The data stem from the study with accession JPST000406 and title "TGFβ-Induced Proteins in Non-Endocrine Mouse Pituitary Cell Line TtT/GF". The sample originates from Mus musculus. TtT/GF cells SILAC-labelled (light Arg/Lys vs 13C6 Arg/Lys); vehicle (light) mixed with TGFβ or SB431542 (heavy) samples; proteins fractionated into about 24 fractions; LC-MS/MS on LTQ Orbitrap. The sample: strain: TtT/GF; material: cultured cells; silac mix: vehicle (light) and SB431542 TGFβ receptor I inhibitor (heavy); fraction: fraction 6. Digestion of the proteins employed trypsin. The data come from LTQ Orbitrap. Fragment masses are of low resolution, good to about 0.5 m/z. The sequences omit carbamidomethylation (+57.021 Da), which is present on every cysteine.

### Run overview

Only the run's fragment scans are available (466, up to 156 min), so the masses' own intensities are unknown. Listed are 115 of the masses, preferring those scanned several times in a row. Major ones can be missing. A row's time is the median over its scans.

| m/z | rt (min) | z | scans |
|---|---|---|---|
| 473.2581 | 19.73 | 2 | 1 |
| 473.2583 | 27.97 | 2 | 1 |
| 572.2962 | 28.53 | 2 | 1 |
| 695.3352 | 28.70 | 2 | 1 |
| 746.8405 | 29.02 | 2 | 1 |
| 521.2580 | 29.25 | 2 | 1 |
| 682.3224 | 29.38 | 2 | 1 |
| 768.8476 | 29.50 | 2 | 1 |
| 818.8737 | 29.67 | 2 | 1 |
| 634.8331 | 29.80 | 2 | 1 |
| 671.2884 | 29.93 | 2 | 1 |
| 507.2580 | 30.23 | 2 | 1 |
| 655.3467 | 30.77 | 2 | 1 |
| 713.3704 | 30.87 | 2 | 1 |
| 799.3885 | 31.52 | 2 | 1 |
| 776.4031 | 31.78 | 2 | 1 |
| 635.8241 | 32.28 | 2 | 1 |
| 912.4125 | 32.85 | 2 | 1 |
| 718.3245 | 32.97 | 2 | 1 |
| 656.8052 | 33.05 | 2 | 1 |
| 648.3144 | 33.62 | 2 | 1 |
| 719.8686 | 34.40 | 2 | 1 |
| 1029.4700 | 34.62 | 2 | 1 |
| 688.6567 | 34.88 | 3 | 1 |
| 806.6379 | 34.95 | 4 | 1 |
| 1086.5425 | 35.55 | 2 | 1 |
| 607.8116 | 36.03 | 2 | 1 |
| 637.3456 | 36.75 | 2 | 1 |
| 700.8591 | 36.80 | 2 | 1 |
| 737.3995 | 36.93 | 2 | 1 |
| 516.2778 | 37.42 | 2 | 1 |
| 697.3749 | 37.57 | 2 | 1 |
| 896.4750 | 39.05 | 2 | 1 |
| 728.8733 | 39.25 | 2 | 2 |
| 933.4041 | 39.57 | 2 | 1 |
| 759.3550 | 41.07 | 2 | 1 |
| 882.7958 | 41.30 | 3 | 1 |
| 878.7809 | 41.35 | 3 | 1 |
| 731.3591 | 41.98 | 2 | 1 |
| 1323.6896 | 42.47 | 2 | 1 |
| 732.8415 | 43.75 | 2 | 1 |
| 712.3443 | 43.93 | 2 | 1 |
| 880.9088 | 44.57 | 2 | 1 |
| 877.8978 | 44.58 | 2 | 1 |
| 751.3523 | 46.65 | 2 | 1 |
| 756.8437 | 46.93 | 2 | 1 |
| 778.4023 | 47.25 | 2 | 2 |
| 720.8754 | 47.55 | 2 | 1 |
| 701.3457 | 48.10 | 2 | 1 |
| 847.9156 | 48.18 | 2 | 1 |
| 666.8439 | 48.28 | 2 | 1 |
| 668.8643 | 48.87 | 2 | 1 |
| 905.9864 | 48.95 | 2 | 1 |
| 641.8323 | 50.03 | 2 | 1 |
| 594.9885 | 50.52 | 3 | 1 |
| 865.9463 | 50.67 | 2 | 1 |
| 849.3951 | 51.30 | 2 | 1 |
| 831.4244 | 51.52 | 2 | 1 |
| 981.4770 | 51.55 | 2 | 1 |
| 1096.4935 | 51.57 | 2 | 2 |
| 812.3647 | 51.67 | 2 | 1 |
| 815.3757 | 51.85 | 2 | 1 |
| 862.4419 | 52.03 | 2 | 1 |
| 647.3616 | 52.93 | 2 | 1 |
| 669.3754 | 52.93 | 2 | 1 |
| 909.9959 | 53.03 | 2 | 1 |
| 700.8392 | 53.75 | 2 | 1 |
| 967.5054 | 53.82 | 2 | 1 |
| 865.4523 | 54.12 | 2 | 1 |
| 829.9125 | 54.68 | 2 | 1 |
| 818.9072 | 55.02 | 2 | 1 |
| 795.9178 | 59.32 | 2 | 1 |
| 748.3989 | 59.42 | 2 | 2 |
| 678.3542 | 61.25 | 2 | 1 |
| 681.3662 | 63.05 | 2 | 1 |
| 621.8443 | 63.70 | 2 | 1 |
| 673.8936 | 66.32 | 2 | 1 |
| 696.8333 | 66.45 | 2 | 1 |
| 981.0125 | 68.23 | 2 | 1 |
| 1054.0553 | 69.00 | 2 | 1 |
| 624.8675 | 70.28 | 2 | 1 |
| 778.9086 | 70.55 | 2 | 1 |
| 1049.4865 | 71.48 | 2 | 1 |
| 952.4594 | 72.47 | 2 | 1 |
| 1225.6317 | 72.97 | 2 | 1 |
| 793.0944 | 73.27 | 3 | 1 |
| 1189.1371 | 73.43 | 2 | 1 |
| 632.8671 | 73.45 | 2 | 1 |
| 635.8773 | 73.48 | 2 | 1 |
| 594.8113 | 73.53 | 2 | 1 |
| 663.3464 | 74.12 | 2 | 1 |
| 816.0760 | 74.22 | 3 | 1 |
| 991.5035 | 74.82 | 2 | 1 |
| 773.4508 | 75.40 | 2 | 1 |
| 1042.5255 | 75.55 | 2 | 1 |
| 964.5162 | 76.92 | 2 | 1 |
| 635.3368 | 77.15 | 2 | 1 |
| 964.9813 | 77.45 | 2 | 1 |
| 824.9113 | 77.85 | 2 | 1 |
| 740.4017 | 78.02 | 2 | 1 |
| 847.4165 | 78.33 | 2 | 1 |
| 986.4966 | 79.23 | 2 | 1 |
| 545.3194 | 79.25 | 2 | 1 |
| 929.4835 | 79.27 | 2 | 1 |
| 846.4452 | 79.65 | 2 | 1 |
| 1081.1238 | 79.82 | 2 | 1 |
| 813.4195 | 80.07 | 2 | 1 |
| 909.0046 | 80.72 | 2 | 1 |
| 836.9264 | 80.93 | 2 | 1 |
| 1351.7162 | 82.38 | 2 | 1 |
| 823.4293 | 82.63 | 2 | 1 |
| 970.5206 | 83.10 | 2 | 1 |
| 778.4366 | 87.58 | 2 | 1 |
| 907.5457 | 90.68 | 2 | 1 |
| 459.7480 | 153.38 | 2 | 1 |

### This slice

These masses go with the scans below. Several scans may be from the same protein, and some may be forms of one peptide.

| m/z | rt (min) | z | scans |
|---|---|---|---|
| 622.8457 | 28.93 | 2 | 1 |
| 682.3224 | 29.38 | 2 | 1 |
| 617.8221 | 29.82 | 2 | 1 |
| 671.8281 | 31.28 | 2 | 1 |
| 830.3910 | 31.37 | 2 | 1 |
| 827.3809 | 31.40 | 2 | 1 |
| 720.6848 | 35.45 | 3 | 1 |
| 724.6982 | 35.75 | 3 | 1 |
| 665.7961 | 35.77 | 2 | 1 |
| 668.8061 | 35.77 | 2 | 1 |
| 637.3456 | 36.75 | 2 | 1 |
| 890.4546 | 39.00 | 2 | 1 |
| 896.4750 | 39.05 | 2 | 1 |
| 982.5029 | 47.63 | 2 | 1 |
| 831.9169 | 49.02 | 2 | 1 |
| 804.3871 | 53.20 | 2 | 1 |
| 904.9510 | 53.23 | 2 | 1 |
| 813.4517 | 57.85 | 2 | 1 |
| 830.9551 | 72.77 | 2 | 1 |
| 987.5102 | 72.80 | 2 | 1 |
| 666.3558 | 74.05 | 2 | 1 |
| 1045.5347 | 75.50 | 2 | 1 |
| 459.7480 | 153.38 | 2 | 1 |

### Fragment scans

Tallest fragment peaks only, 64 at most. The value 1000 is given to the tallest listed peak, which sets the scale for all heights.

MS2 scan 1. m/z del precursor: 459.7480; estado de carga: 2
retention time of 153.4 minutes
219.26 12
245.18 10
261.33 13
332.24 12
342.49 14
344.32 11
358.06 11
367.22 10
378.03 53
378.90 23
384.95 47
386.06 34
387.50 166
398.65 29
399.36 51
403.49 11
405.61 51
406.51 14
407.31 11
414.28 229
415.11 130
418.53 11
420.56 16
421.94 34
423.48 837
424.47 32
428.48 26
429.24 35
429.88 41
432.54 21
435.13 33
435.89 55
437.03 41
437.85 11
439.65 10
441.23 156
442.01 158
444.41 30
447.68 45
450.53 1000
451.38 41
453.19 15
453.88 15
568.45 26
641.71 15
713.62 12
Top candidate: no reliable match

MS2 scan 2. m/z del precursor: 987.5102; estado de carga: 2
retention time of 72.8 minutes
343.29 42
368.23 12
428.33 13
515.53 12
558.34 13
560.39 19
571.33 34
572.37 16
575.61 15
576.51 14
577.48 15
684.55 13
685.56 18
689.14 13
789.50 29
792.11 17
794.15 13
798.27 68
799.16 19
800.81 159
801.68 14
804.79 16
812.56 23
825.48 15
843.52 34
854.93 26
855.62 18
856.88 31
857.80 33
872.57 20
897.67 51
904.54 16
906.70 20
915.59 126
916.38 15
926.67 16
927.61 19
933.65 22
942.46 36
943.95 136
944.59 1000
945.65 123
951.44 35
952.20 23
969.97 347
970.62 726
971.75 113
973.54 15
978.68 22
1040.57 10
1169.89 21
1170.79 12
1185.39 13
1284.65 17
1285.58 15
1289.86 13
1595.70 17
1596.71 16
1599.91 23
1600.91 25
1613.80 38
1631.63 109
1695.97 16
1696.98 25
Top candidate: unassigned

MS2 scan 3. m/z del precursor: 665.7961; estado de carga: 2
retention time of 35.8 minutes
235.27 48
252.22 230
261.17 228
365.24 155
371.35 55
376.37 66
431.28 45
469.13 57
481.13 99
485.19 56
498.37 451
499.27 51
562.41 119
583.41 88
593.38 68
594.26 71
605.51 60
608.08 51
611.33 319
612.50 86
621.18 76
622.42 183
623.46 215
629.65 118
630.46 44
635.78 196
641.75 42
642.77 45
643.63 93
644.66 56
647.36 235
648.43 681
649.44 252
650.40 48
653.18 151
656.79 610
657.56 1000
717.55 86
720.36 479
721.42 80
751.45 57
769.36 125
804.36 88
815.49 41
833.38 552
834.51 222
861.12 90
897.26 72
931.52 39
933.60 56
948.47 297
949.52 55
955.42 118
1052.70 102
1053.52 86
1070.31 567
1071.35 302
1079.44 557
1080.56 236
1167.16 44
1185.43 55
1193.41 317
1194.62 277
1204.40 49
Top candidate: HNMDIGTWDNK (firm)
From: YTH domain-containing family protein 1 (Ythdf1, P59326) (or a close relative)
Annotated peaks:
261.17	y2
562.41	y4
720.36	y6
833.38	y7
948.47	y8
1079.44	y9
1193.41	y10
252.22	b2
498.37	b4
611.33	b5
769.36	b7
955.42	b8
1070.31	b9
815.49	y7-H2O
931.52	y8-NH3
235.27	b2-NH3
365.24	b3-H2O
481.13	b4-NH3
593.38	b5-H2O
594.26	b5-NH3
751.45	b7-H2O
656.79	prec-H2O^2
499.27	b4 M+1
612.50	b5 M+1
721.42	y6 M+1
834.51	y7 M+1
949.52	y8 M+1
1071.35	b9 M+1
1080.56	y9 M+1

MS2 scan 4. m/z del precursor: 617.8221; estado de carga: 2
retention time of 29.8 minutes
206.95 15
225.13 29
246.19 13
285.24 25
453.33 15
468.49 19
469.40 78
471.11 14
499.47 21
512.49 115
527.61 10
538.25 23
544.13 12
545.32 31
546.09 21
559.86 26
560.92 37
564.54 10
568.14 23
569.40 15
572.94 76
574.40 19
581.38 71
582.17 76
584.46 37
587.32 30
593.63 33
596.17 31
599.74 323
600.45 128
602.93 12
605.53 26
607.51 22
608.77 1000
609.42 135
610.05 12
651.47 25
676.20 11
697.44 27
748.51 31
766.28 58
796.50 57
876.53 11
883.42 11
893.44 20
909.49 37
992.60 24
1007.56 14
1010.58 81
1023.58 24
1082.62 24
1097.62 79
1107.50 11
Top candidate: HSTIVLDSNDK[Label:13C(6)] (firm)
From: Rho GTPase-activating protein 12 (Arhgap12, Q8C0D4)
Annotated peaks:
469.40	y4
584.46	y5
697.44	y6
796.50	y7
909.49	y8
1010.58	y9
1097.62	y10
225.13	b2
538.25	b5
651.47	b6
766.28	b7
1082.62	b10
992.60	y9-H2O
748.51	b7-H2O
608.77	prec-H2O^2

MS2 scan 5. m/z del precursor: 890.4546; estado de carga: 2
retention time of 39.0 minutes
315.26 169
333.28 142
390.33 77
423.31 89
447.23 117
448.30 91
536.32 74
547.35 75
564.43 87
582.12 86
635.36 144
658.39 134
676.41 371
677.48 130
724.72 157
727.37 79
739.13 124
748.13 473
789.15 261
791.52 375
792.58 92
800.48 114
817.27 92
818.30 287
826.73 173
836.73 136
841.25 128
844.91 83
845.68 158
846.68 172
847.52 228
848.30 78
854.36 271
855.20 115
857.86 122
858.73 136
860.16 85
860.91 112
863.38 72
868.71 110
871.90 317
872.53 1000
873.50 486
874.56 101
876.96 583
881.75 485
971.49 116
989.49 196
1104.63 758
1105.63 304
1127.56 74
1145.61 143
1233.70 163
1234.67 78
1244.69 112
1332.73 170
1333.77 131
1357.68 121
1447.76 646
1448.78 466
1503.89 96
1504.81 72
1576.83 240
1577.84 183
Top candidate: VWHLVRPTDEVDEGK (firm)
From: Plexin-B2 (Plxnb2, B2RXS4)
Annotated peaks:
333.28	y3
547.35	y5
676.41	y6
989.49	y9
1145.61	y10
1244.69	y11
1357.68	y12
748.13	y13^2
841.25	y14^2
423.31	b3
536.32	b4
635.36	b5
791.52	b6
1104.63	b9
1233.70	b10
1332.73	b11
1447.76	b12
1576.83	b13
789.15	b13^2
315.26	y3-H2O
658.39	y6-H2O
971.49	y9-H2O
1127.56	y10-H2O
564.43	y10-H2O^2
881.75	prec-H2O^2
677.48	y6 M+1
792.58	b6 M+1
1105.63	b9 M+1
1234.67	b10 M+1
1333.77	b11 M+1
1448.78	b12 M+1
1577.84	b13 M+1

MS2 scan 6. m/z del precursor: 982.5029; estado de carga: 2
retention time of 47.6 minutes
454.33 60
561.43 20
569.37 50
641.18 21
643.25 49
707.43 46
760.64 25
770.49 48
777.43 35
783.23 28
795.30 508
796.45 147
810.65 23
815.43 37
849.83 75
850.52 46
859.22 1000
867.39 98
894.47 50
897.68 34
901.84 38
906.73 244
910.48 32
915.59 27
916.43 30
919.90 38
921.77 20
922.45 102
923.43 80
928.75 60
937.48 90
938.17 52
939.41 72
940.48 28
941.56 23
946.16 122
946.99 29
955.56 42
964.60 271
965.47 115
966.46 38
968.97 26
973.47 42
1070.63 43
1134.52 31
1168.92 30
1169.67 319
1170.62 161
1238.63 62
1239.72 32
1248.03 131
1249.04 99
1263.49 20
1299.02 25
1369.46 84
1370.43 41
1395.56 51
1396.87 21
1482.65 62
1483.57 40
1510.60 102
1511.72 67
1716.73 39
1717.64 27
Top candidate: IK[Label:13C(6)]PHLMSQEVPEDWDK[Label:13C(6)] (firm)
From: Protein disulfide-isomerase (P4hb, P09103)
Annotated peaks:
569.37	y4
795.30	y6
894.47	y7
1369.46	y11
1716.73	y14
859.22	y14^2
1070.63	b9
1169.67	b10
1395.56	b12
1510.60	b13
906.73	b15^2
777.43	y6-H2O
1134.52	y9-NH3
973.47	prec-H2O^2
1170.62	b10 M+1
1370.43	y11 M+1
1511.72	b13 M+1
1717.64	y14 M+1

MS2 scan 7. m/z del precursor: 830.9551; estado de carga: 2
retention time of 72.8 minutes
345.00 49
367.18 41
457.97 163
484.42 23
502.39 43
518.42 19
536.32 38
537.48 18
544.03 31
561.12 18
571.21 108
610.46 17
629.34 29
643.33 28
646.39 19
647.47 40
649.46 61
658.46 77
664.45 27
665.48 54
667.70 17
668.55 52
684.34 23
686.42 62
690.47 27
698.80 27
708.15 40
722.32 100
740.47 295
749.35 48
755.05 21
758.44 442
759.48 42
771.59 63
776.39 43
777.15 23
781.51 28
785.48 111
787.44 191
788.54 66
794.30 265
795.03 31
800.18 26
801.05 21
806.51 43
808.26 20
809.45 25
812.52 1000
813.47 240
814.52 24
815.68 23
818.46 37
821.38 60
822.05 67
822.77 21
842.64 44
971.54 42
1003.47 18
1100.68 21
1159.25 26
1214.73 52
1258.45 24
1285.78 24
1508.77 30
Top candidate: VFEANEEALGVVLHK[Label:13C(6)] (good)
From: Mitochondrial import inner membrane translocase subunit TIM44 (Timm44, O35857)
Annotated peaks:
502.39	y4
658.46	y6
771.59	y7
842.64	y8
971.54	y9
1100.68	y10
1214.73	y11
1285.78	y12
708.15	y13^2
781.51	y14^2
690.47	b6
1003.47	b9
1508.77	b14
484.42	y4-H2O
822.05	prec-H2O^2

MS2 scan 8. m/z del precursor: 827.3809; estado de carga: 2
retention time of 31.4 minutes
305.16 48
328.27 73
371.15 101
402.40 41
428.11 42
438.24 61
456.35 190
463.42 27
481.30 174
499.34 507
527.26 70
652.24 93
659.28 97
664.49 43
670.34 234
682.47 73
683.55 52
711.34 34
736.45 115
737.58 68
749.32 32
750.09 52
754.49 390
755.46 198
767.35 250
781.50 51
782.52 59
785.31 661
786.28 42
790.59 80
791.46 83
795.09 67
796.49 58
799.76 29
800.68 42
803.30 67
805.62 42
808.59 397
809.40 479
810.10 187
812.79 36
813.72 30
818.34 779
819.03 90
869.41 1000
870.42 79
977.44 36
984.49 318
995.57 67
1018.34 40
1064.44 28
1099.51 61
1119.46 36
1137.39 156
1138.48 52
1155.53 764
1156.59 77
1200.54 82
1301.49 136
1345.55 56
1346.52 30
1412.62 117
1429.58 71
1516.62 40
Top candidate: HSQTTDDPLCPPGTK (firm)
From: Collagen alpha-1(IV) chain (Col4a1, P02463)
Annotated peaks:
305.16	y3
499.34	y5
659.28	y6
869.41	y8
984.49	y9
1099.51	y10
1200.54	y11
1301.49	y12
1429.58	y13
1516.62	y14
670.34	b6
785.31	b7
995.57	b9
1155.53	b10
754.49	b14^2
481.30	y5-H2O
1412.62	y13-NH3
652.24	b6-H2O
767.35	b7-H2O
977.44	b9-H2O
1137.39	b10-H2O
527.26	a5
818.34	prec-H2O^2
786.28	b7 M+1
870.42	y8 M+1
1156.59	b10 M+1

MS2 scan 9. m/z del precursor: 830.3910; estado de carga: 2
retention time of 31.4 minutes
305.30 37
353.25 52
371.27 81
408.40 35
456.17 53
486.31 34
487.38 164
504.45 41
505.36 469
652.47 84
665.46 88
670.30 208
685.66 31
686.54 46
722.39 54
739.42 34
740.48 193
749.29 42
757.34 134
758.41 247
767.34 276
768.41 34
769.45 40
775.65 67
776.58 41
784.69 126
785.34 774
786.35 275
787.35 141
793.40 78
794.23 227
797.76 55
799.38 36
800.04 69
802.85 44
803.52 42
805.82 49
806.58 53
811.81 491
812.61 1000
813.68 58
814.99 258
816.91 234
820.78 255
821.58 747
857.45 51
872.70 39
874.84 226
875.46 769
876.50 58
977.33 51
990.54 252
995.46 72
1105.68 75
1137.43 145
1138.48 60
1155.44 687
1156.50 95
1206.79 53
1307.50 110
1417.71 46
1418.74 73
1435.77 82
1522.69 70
Against scan 8, the neutral mass is about 6.02 Da heavier. Recurring here: that scan's b6, b7, b9 and b10. Moved by the same mass: scan 8's y5 to 505.36, y6 to 665.46, y8 to 875.46, y9 to 990.54, y10 to 1105.68.
Top candidate: HSQTTDDPLCPPGTK[Label:13C(6)] (firm)
From: Collagen alpha-1(IV) chain (Col4a1, P02463)
Annotated peaks:
408.40	y4
505.36	y5
665.46	y6
875.46	y8
990.54	y9
1105.68	y10
1307.50	y12
1435.77	y13
1522.69	y14
353.25	b3
670.30	b6
785.34	b7
995.46	b9
1155.44	b10
857.45	y8-H2O
1417.71	y13-H2O
1418.74	y13-NH3
767.34	b7-H2O
1137.43	b10-H2O
757.34	a7
821.58	prec-H2O^2
786.35	b7 M+1
876.50	y8 M+1
1156.50	b10 M+1

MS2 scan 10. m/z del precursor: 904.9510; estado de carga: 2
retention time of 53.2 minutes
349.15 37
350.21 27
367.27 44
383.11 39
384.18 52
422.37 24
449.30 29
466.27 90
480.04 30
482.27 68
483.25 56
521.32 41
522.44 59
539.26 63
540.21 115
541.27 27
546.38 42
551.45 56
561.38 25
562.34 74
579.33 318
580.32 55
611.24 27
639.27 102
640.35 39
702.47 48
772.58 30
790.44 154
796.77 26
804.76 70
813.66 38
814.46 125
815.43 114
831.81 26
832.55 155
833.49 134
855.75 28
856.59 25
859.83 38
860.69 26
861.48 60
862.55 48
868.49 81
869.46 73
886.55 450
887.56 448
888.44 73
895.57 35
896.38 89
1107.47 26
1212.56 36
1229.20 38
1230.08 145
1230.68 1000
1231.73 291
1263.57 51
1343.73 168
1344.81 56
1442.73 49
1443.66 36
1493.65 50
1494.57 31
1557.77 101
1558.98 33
Top candidate: HNDVIPTMAQGVTEYK[Label:13C(6)] (good)
From: [Pyruvate dehydrogenase (acetyl-transferring)] kinase isozyme 1, mitochondrial (Pdk1, Q8BFP9)
Annotated peaks:
546.38	y4
702.47	y6
1230.68	y11
1343.73	y12
1442.73	y13
1557.77	y14
367.27	b3
466.27	b4
579.33	b5
1107.47	b10
1263.57	b12
1493.65	b14
1212.56	y11-H2O
349.15	b3-H2O
449.30	b4-NH3
561.38	b5-H2O
562.34	b5-NH3
551.45	a5
580.32	b5 M+1
1231.73	y11 M+1
1344.81	y12 M+1
1443.66	y13 M+1
1494.57	b14 M+1

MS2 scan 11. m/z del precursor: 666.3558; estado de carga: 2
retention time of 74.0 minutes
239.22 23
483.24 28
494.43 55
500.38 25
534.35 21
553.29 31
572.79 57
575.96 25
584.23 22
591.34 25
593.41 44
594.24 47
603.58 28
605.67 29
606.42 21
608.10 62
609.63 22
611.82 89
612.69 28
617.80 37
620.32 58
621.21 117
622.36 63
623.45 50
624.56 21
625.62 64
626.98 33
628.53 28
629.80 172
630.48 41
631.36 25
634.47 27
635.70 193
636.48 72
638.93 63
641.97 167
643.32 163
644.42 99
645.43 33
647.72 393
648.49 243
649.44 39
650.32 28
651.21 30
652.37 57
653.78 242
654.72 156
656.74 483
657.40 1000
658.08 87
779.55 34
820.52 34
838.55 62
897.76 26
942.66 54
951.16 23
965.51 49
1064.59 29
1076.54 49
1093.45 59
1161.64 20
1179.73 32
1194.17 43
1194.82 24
Top candidate: HTQWGLDLLDK[Label:13C(6)] (good)
From: Cdc42-interacting protein 4 (Trip10, Q8CJ53)
Annotated peaks:
494.43	y4
779.55	y7
965.51	y8
1194.82	y10
239.22	b2
553.29	b4
838.55	b7
1064.59	b9
1179.73	b10
591.34	y5-H2O
593.41	b5-NH3
820.52	b7-H2O
1161.64	b10-H2O
657.40	prec-H2O^2

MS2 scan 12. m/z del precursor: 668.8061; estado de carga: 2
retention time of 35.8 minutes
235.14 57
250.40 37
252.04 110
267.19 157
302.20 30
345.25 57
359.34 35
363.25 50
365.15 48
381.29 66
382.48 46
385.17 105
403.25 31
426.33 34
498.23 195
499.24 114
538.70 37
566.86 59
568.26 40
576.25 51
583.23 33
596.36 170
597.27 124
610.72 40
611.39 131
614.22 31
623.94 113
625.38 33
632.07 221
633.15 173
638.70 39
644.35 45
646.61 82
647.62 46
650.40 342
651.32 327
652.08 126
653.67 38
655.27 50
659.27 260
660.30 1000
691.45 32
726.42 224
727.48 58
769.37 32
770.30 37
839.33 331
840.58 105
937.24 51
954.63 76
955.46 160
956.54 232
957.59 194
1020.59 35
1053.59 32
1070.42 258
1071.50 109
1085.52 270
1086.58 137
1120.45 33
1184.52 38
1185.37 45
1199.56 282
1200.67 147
Against scan 3, the neutral mass is about 6.02 Da heavier. The peaks in common include scan 3's b2, b4, b5, b7, b8 and b9. Shifted by that mass: that scan's y2 to 267.19, y4 to 568.26, y6 to 726.42, y7 to 839.33, y9 to 1085.52.
Top candidate: HNMDIGTWDNK[Label:13C(6)] (firm)
From: YTH domain-containing family protein 1 (Ythdf1, P59326) (or a close relative)
Annotated peaks:
267.19	y2
568.26	y4
726.42	y6
839.33	y7
1085.52	y9
1199.56	y10
252.04	b2
498.23	b4
611.39	b5
769.37	b7
385.17	b7^2
955.46	b8
1070.42	b9
1184.52	b10
235.14	b2-NH3
650.40	b6-H2O
727.48	y6 M+1
1071.50	b9 M+1
1086.58	y9 M+1
1200.67	y10 M+1

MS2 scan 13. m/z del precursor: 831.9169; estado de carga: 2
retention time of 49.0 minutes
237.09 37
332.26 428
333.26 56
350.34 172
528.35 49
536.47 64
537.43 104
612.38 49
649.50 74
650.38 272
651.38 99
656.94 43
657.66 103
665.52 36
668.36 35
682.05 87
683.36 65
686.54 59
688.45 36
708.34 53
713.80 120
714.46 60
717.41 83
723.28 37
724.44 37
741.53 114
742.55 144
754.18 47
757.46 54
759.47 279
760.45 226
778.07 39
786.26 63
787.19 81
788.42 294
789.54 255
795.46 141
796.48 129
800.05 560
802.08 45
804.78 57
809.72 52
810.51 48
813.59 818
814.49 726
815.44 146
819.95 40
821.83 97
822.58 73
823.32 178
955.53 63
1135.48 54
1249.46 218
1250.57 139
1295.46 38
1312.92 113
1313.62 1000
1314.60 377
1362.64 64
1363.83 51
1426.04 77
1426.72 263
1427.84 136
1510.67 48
Top candidate: HVIPM[Oxidation]NPNTDDLFK[Label:13C(6)] (firm)
From: Plastin-3 (Pls3, Q99K51)
Annotated peaks:
528.35	y4
955.53	y8
1313.62	y11
657.66	y11^2
1426.72	y12
713.80	y12^2
237.09	b2
350.34	b3
708.34	b6
1135.48	b10
1510.67	b13
332.26	b3-H2O
788.42	b7-NH3
1314.60	y11 M+1
1427.84	y12 M+1

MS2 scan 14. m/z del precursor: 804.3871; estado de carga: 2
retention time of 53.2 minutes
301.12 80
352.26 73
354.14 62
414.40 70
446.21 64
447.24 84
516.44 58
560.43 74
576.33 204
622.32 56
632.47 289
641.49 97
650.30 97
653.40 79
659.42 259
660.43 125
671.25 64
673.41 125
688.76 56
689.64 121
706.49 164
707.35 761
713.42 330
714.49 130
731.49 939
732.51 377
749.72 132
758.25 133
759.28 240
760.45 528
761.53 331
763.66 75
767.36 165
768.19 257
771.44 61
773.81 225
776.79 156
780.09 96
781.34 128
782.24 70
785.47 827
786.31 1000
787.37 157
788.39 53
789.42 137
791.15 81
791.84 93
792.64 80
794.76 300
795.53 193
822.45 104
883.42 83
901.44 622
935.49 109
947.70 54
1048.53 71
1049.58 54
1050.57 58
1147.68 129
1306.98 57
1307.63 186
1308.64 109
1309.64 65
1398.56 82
Top candidate: HYCVILDPMGPDGK[Label:13C(6)] (firm)
From: Major vault protein (Mvp, Q9EQK5)
Annotated peaks:
707.35	y7
354.14	y7^2
822.45	y8
935.49	y9
1048.53	y10
1147.68	y11
1307.63	y12
301.12	b2
560.43	b4
673.41	b5
786.31	b6
901.44	b7
1398.56	b12
768.19	b6-H2O
883.42	b7-H2O
758.25	a6
787.37	b6 M+1
1049.58	y10 M+1
1308.64	y12 M+1

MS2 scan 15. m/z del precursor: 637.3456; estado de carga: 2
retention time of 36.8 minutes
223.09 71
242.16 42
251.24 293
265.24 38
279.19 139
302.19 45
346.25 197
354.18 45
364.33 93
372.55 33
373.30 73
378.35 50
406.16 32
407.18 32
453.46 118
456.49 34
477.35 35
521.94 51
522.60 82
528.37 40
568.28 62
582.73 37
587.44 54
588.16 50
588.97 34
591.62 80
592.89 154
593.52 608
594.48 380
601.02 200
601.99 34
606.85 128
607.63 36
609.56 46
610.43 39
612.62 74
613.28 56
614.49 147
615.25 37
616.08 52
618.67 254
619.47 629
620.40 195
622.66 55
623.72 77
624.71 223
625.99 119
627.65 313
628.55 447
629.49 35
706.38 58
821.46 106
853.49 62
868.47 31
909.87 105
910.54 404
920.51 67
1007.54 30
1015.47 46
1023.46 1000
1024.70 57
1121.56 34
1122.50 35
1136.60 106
Top candidate: HLIGGLDDVSNK[Label:13C(6)] (firm)
From: cGMP-dependent protein kinase 1 (Prkg1, P0C605)
Annotated peaks:
354.18	y3
453.46	y4
568.28	y5
853.49	y8
910.54	y9
1023.46	y10
1136.60	y11
251.24	b2
364.33	b3
591.62	b6
706.38	b7
821.46	b8
920.51	b9
1007.54	b10
1121.56	b11
346.25	b3-H2O
223.09	a2
628.55	prec-H2O^2

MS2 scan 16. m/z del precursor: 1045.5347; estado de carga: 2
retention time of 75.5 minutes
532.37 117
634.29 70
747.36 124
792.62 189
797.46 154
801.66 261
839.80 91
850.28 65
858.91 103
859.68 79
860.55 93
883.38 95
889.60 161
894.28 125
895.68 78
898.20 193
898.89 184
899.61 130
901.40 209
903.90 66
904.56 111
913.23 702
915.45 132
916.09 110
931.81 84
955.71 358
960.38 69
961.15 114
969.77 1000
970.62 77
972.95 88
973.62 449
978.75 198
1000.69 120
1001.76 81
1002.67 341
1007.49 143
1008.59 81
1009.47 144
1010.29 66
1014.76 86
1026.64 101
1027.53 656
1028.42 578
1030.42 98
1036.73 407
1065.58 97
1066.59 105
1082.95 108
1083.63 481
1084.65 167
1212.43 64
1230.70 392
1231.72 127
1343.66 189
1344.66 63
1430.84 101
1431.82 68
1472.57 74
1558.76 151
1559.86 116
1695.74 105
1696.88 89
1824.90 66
Top candidate: FIIDEELFGQTHQHELK[Label:13C(6)] (firm)
From: E3 ubiquitin-protein ligase NEDD4 (Nedd4, P46935)
Annotated peaks:
532.37	y4
797.46	y6
1026.64	y8
1083.63	y9
1230.70	y10
1343.66	y11
1472.57	y12
801.66	y13^2
858.91	y14^2
915.45	y15^2
747.36	b6
860.55	b7
1007.49	b8
1430.84	b12
1558.76	b13
1695.74	b14
1824.90	b15
913.23	b15^2
969.77	b16^2
1009.47	y8-NH3
1065.58	y9-H2O
1066.59	y9-NH3
792.62	y13-H2O^2
903.90	b15-H2O^2
1036.73	prec-H2O^2
1008.59	b8 M+1
1010.29	y8-NH3 M+1
1084.65	y9 M+1
1231.72	y10 M+1
1344.66	y11 M+1
1431.82	b12 M+1
1559.86	b13 M+1
1696.88	b14 M+1

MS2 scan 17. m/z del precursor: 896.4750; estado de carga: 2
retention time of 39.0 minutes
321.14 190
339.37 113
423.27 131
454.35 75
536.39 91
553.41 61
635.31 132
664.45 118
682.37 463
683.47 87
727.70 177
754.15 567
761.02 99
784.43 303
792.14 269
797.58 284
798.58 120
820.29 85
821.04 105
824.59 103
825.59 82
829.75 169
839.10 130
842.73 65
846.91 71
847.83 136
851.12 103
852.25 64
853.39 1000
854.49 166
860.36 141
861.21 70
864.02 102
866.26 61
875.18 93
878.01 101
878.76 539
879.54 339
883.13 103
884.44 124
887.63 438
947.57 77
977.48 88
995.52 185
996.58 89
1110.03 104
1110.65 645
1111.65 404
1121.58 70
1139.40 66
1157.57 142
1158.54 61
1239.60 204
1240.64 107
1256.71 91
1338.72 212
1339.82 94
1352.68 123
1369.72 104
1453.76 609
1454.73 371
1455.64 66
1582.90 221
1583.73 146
Compared with scan 5, the neutral mass is about 12.04 Da heavier. Shared peaks include scan 5's b3, b4 and b5. Shifted by that mass, divided by the ion's charge: scan 5's y10 to 1157.57, y11 to 1256.71, y12 to 1369.72, y13^2 to 754.15, y14^2 to 846.91.
Top candidate: VWHLVR[Label:13C(6)]PTDEVDEGK[Label:13C(6)] (firm)
From: Plexin-B2 (Plxnb2, B2RXS4)
Annotated peaks:
339.37	y3
454.35	y4
553.41	y5
682.37	y6
995.52	y9
1157.57	y10
1256.71	y11
1369.72	y12
754.15	y13^2
846.91	y14^2
423.27	b3
536.39	b4
635.31	b5
797.58	b6
1110.65	b9
1239.60	b10
1338.72	b11
1453.76	b12
1582.90	b13
792.14	b13^2
321.14	y3-H2O
664.45	y6-H2O
977.48	y9-H2O
1352.68	y12-NH3
887.63	prec-H2O^2
683.47	y6 M+1
798.58	b6 M+1
996.58	y9 M+1
1111.65	b9 M+1
1158.54	y10 M+1
1240.64	b10 M+1
1339.82	b11 M+1
1454.73	b12 M+1
1583.73	b13 M+1

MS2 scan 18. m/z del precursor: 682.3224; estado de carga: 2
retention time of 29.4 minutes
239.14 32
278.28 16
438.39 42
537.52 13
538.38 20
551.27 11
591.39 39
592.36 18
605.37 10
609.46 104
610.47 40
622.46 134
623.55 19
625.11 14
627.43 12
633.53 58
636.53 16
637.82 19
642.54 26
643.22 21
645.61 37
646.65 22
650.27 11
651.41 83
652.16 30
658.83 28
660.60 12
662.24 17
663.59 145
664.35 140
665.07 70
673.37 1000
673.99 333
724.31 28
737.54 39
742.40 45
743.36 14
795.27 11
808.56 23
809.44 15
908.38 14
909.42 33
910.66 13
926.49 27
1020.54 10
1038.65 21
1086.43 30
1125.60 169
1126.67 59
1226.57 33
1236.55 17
Top candidate: HTSETADALCPR[Label:13C(6)] (firm)
From: Isoleucine--tRNA ligase, mitochondrial (Iars2, Q8BIJ6)
Annotated peaks:
278.28	y2
438.39	y3
622.46	y5
737.54	y6
808.56	y7
1038.65	y9
1125.60	y10
1226.57	y11
239.14	b2
742.40	b7
926.49	b9
1086.43	b10
609.46	b6-H2O
724.31	b7-H2O
673.37	prec-H2O^2
610.47	b6-H2O M+1
623.55	y5 M+1
743.36	b7 M+1
809.44	y7 M+1
1126.67	y10 M+1

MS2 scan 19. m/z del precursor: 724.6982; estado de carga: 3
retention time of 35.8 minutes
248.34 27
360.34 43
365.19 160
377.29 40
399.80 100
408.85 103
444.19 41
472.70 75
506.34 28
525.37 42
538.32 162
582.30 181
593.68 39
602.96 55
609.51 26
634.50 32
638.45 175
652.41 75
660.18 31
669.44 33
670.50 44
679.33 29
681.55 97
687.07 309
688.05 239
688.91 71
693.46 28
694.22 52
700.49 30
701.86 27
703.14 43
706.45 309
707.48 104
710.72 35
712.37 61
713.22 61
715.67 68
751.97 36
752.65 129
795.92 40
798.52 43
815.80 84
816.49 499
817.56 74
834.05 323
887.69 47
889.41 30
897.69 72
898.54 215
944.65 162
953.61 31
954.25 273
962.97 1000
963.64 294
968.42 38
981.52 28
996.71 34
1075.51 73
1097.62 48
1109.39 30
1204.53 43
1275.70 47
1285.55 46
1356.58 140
Top candidate: IK[Label:13C(6)]EEYEVAEMGAPHGSASVR[Label:13C(6)] (firm)
From: Interferon-induced transmembrane protein 3 (Ifitm3, Q9CQW9)
Annotated peaks:
525.37	y5
582.30	y6
816.49	y8
408.85	y8^2
444.19	y9^2
944.65	y10
472.70	y10^2
1075.51	y11
538.32	y11^2
1204.53	y12
1275.70	y13
638.45	y13^2
752.65	y15^2
834.05	y16^2
898.54	y17^2
962.97	y18^2
687.07	y19^3
377.29	b3
506.34	b4
669.44	b5
399.80	b6^2
968.42	b8
1097.62	b9
1285.55	b11
1356.58	b12
795.92	b14^2
889.41	y17-H2O^2
652.41	b5-NH3
815.80	b15-H2O^2 or b15-NH3^2
954.25	y18-H2O^2 or y18-NH3^2
817.56	y8 M+1

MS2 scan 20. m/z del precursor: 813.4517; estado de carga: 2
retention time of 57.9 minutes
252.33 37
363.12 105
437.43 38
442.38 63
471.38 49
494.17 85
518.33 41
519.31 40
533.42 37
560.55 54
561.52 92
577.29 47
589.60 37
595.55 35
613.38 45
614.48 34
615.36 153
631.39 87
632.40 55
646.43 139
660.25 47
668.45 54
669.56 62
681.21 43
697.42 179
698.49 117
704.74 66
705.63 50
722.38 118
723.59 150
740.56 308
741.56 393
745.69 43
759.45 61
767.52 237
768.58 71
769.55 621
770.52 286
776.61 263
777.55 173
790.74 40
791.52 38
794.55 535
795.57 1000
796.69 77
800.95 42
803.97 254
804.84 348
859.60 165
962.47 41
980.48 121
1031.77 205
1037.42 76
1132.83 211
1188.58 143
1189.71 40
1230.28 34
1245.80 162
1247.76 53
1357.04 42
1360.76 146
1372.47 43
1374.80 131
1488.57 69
Top candidate: HNELTGDNVGPLILK[Label:13C(6)] (firm)
From: CDGSH iron-sulfur domain-containing protein 2 (Cisd2, Q9CQB5)
Annotated peaks:
589.60	y5
646.43	y6
745.69	y7
859.60	y8
1031.77	y10
1132.83	y11
1245.80	y12
1374.80	y13
494.17	b4
767.52	b7
980.48	b9
1037.42	b10
1247.76	b12
1360.76	b13
363.12	b3-H2O
577.29	b5-H2O
962.47	b9-H2O
804.84	prec-H2O^2
768.58	b7 M+1

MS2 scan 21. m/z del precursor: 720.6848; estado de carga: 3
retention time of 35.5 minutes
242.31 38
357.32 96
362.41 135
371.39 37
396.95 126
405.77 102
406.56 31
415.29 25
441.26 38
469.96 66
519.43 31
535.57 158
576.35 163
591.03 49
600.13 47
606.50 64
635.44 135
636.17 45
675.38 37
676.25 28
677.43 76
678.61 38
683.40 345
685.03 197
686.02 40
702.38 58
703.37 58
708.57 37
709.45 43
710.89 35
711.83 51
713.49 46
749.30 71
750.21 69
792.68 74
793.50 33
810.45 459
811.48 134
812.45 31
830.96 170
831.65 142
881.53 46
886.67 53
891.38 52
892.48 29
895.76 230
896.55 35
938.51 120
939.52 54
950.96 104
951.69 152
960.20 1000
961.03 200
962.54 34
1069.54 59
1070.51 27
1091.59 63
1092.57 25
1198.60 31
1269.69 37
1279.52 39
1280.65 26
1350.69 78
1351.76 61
Top candidate: IKEEYEVAEMGAPHGSASVR (firm)
From: Interferon-induced transmembrane protein 3 (Ifitm3, Q9CQW9)
Annotated peaks:
519.43	y5
576.35	y6
713.49	y7
810.45	y8
405.77	y8^2
881.53	y9
441.26	y9^2
938.51	y10
469.96	y10^2
1069.54	y11
535.57	y11^2
1198.60	y12
1269.69	y13
635.44	y13^2
685.03	y14^2
749.30	y15^2
830.96	y16^2
895.76	y17^2
960.20	y18^2
683.40	y19^3
242.31	b2
371.39	b3
396.95	b6^2
962.54	b8
1091.59	b9
1279.52	b11
1350.69	b12
415.29	y4-NH3
950.96	y18-H2O^2
357.32	y7^2 or y11^3
811.48	y8 M+1
939.52	y10 M+1
1070.51	y11 M+1
1092.57	b9 M+1
1280.65	b11 M+1
1351.76	b12 M+1

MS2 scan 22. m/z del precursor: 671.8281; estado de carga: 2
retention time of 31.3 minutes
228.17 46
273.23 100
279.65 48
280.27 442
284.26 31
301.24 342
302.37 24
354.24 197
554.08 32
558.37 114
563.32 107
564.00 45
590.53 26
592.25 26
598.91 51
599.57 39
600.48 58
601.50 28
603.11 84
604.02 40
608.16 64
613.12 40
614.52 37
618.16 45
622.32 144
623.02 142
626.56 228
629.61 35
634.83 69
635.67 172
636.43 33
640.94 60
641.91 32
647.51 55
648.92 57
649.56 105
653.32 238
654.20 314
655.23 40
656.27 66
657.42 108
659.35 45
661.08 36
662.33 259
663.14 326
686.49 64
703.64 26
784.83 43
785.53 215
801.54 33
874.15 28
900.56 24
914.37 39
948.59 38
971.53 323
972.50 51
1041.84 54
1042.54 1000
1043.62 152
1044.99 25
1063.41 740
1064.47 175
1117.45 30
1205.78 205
Top candidate: HYAGEVQYDVR[Label:13C(6)] (firm)
From: Unconventional myosin-X (Myo10, F8VQB6)
Annotated peaks:
280.27	y2
686.49	y5
785.53	y6
971.53	y8
1042.54	y9
1205.78	y10
301.24	b2
657.42	b6
948.59	b8
1063.41	b9
354.24	b3-H2O
273.23	a2
558.37	y4 or b5
663.14	prec-H2O^2
972.50	y8 M+1
1043.62	y9 M+1
1064.47	b9 M+1

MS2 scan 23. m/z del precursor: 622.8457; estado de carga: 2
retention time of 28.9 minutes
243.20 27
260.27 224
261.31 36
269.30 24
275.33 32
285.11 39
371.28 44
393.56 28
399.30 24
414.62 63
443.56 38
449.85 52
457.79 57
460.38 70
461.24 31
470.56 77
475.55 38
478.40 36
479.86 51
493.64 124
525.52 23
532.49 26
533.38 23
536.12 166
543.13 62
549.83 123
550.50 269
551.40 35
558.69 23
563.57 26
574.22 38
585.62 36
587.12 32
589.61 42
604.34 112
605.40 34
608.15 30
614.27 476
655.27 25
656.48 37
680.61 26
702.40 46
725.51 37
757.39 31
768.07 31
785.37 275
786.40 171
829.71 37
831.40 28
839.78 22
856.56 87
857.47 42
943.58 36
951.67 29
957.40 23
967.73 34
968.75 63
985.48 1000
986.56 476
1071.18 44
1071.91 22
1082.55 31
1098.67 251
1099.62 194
Top candidate: RKEEIEAEIK (firm)
From: 26S proteasome non-ATPase regulatory subunit 9 (Psmd9, Q9CR00)
Annotated peaks:
260.27	y2
460.38	y4
702.40	y6
831.40	y7
656.48	b5
785.37	b6
856.56	b7
985.48	b8
493.64	b8^2
1098.67	b9
549.83	b9^2
243.20	y2-NH3
371.28	y3-H2O
943.58	y8-NH3
536.12	y9-H2O^2
614.27	prec-H2O^2
786.40	b6 M+1
857.47	b7 M+1
986.56	b8 M+1
1099.62	b9 M+1

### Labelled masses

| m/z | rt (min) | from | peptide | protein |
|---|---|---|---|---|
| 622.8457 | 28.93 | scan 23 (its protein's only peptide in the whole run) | RKEEIEAEIK | Psmd9 (rests on one peptide) |
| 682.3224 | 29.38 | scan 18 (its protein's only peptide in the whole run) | HTSETADALCPR[Label:13C(6)] | Iars2 (rests on one peptide) |
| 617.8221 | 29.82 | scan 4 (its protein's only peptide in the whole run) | HSTIVLDSNDK[Label:13C(6)] | Arhgap12 (rests on one peptide) |
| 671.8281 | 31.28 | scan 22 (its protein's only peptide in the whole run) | HYAGEVQYDVR[Label:13C(6)] | Myo10 (rests on one peptide) |
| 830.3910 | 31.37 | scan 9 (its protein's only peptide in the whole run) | HSQTTDDPLCPPGTK[Label:13C(6)] | Col4a1 (rests on one peptide) |
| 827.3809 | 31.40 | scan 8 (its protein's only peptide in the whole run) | HSQTTDDPLCPPGTK | Col4a1 (rests on one peptide) |
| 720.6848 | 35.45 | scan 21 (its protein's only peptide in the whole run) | IKEEYEVAEMGAPHGSASVR | Ifitm3 (rests on one peptide) |
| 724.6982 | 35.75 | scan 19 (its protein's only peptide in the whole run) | IK[Label:13C(6)]EEYEVAEMGAPHGSASVR[Label:13C(6)] | Ifitm3 (rests on one peptide) |
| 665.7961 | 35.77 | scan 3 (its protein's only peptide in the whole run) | HNMDIGTWDNK | Ythdf1 (or a close relative) (rests on one peptide) |
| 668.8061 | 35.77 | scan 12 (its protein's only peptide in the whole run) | HNMDIGTWDNK[Label:13C(6)] | Ythdf1 (or a close relative) (rests on one peptide) |
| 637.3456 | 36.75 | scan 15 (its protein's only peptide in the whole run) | HLIGGLDDVSNK[Label:13C(6)] | Prkg1 (rests on one peptide) |
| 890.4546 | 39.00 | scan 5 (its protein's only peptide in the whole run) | VWHLVRPTDEVDEGK | Plxnb2 (rests on one peptide) |
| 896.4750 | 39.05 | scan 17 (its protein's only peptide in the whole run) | VWHLVR[Label:13C(6)]PTDEVDEGK[Label:13C(6)] | Plxnb2 (rests on one peptide) |
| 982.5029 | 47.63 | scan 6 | IK[Label:13C(6)]PHLMSQEVPEDWDK[Label:13C(6)] | P4hb |
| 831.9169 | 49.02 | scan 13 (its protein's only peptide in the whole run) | HVIPM[Oxidation]NPNTDDLFK[Label:13C(6)] | Pls3 (rests on one peptide) |
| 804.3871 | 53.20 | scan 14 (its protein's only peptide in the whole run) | HYCVILDPMGPDGK[Label:13C(6)] | Mvp (rests on one peptide) |
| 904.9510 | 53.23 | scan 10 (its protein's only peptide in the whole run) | HNDVIPTMAQGVTEYK[Label:13C(6)] | Pdk1 (rests on one peptide) |
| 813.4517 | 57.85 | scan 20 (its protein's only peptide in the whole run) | HNELTGDNVGPLILK[Label:13C(6)] | Cisd2 (rests on one peptide) |
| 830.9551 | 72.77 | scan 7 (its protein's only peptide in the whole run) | VFEANEEALGVVLHK[Label:13C(6)] | Timm44 (rests on one peptide) |
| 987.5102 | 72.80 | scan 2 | unknown | - |
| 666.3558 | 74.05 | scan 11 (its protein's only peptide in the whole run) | HTQWGLDLLDK[Label:13C(6)] | Trip10 (rests on one peptide) |
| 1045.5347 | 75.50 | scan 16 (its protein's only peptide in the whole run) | FIIDEELFGQTHQHELK[Label:13C(6)] | Nedd4 (rests on one peptide) |
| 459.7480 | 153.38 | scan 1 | unknown | - |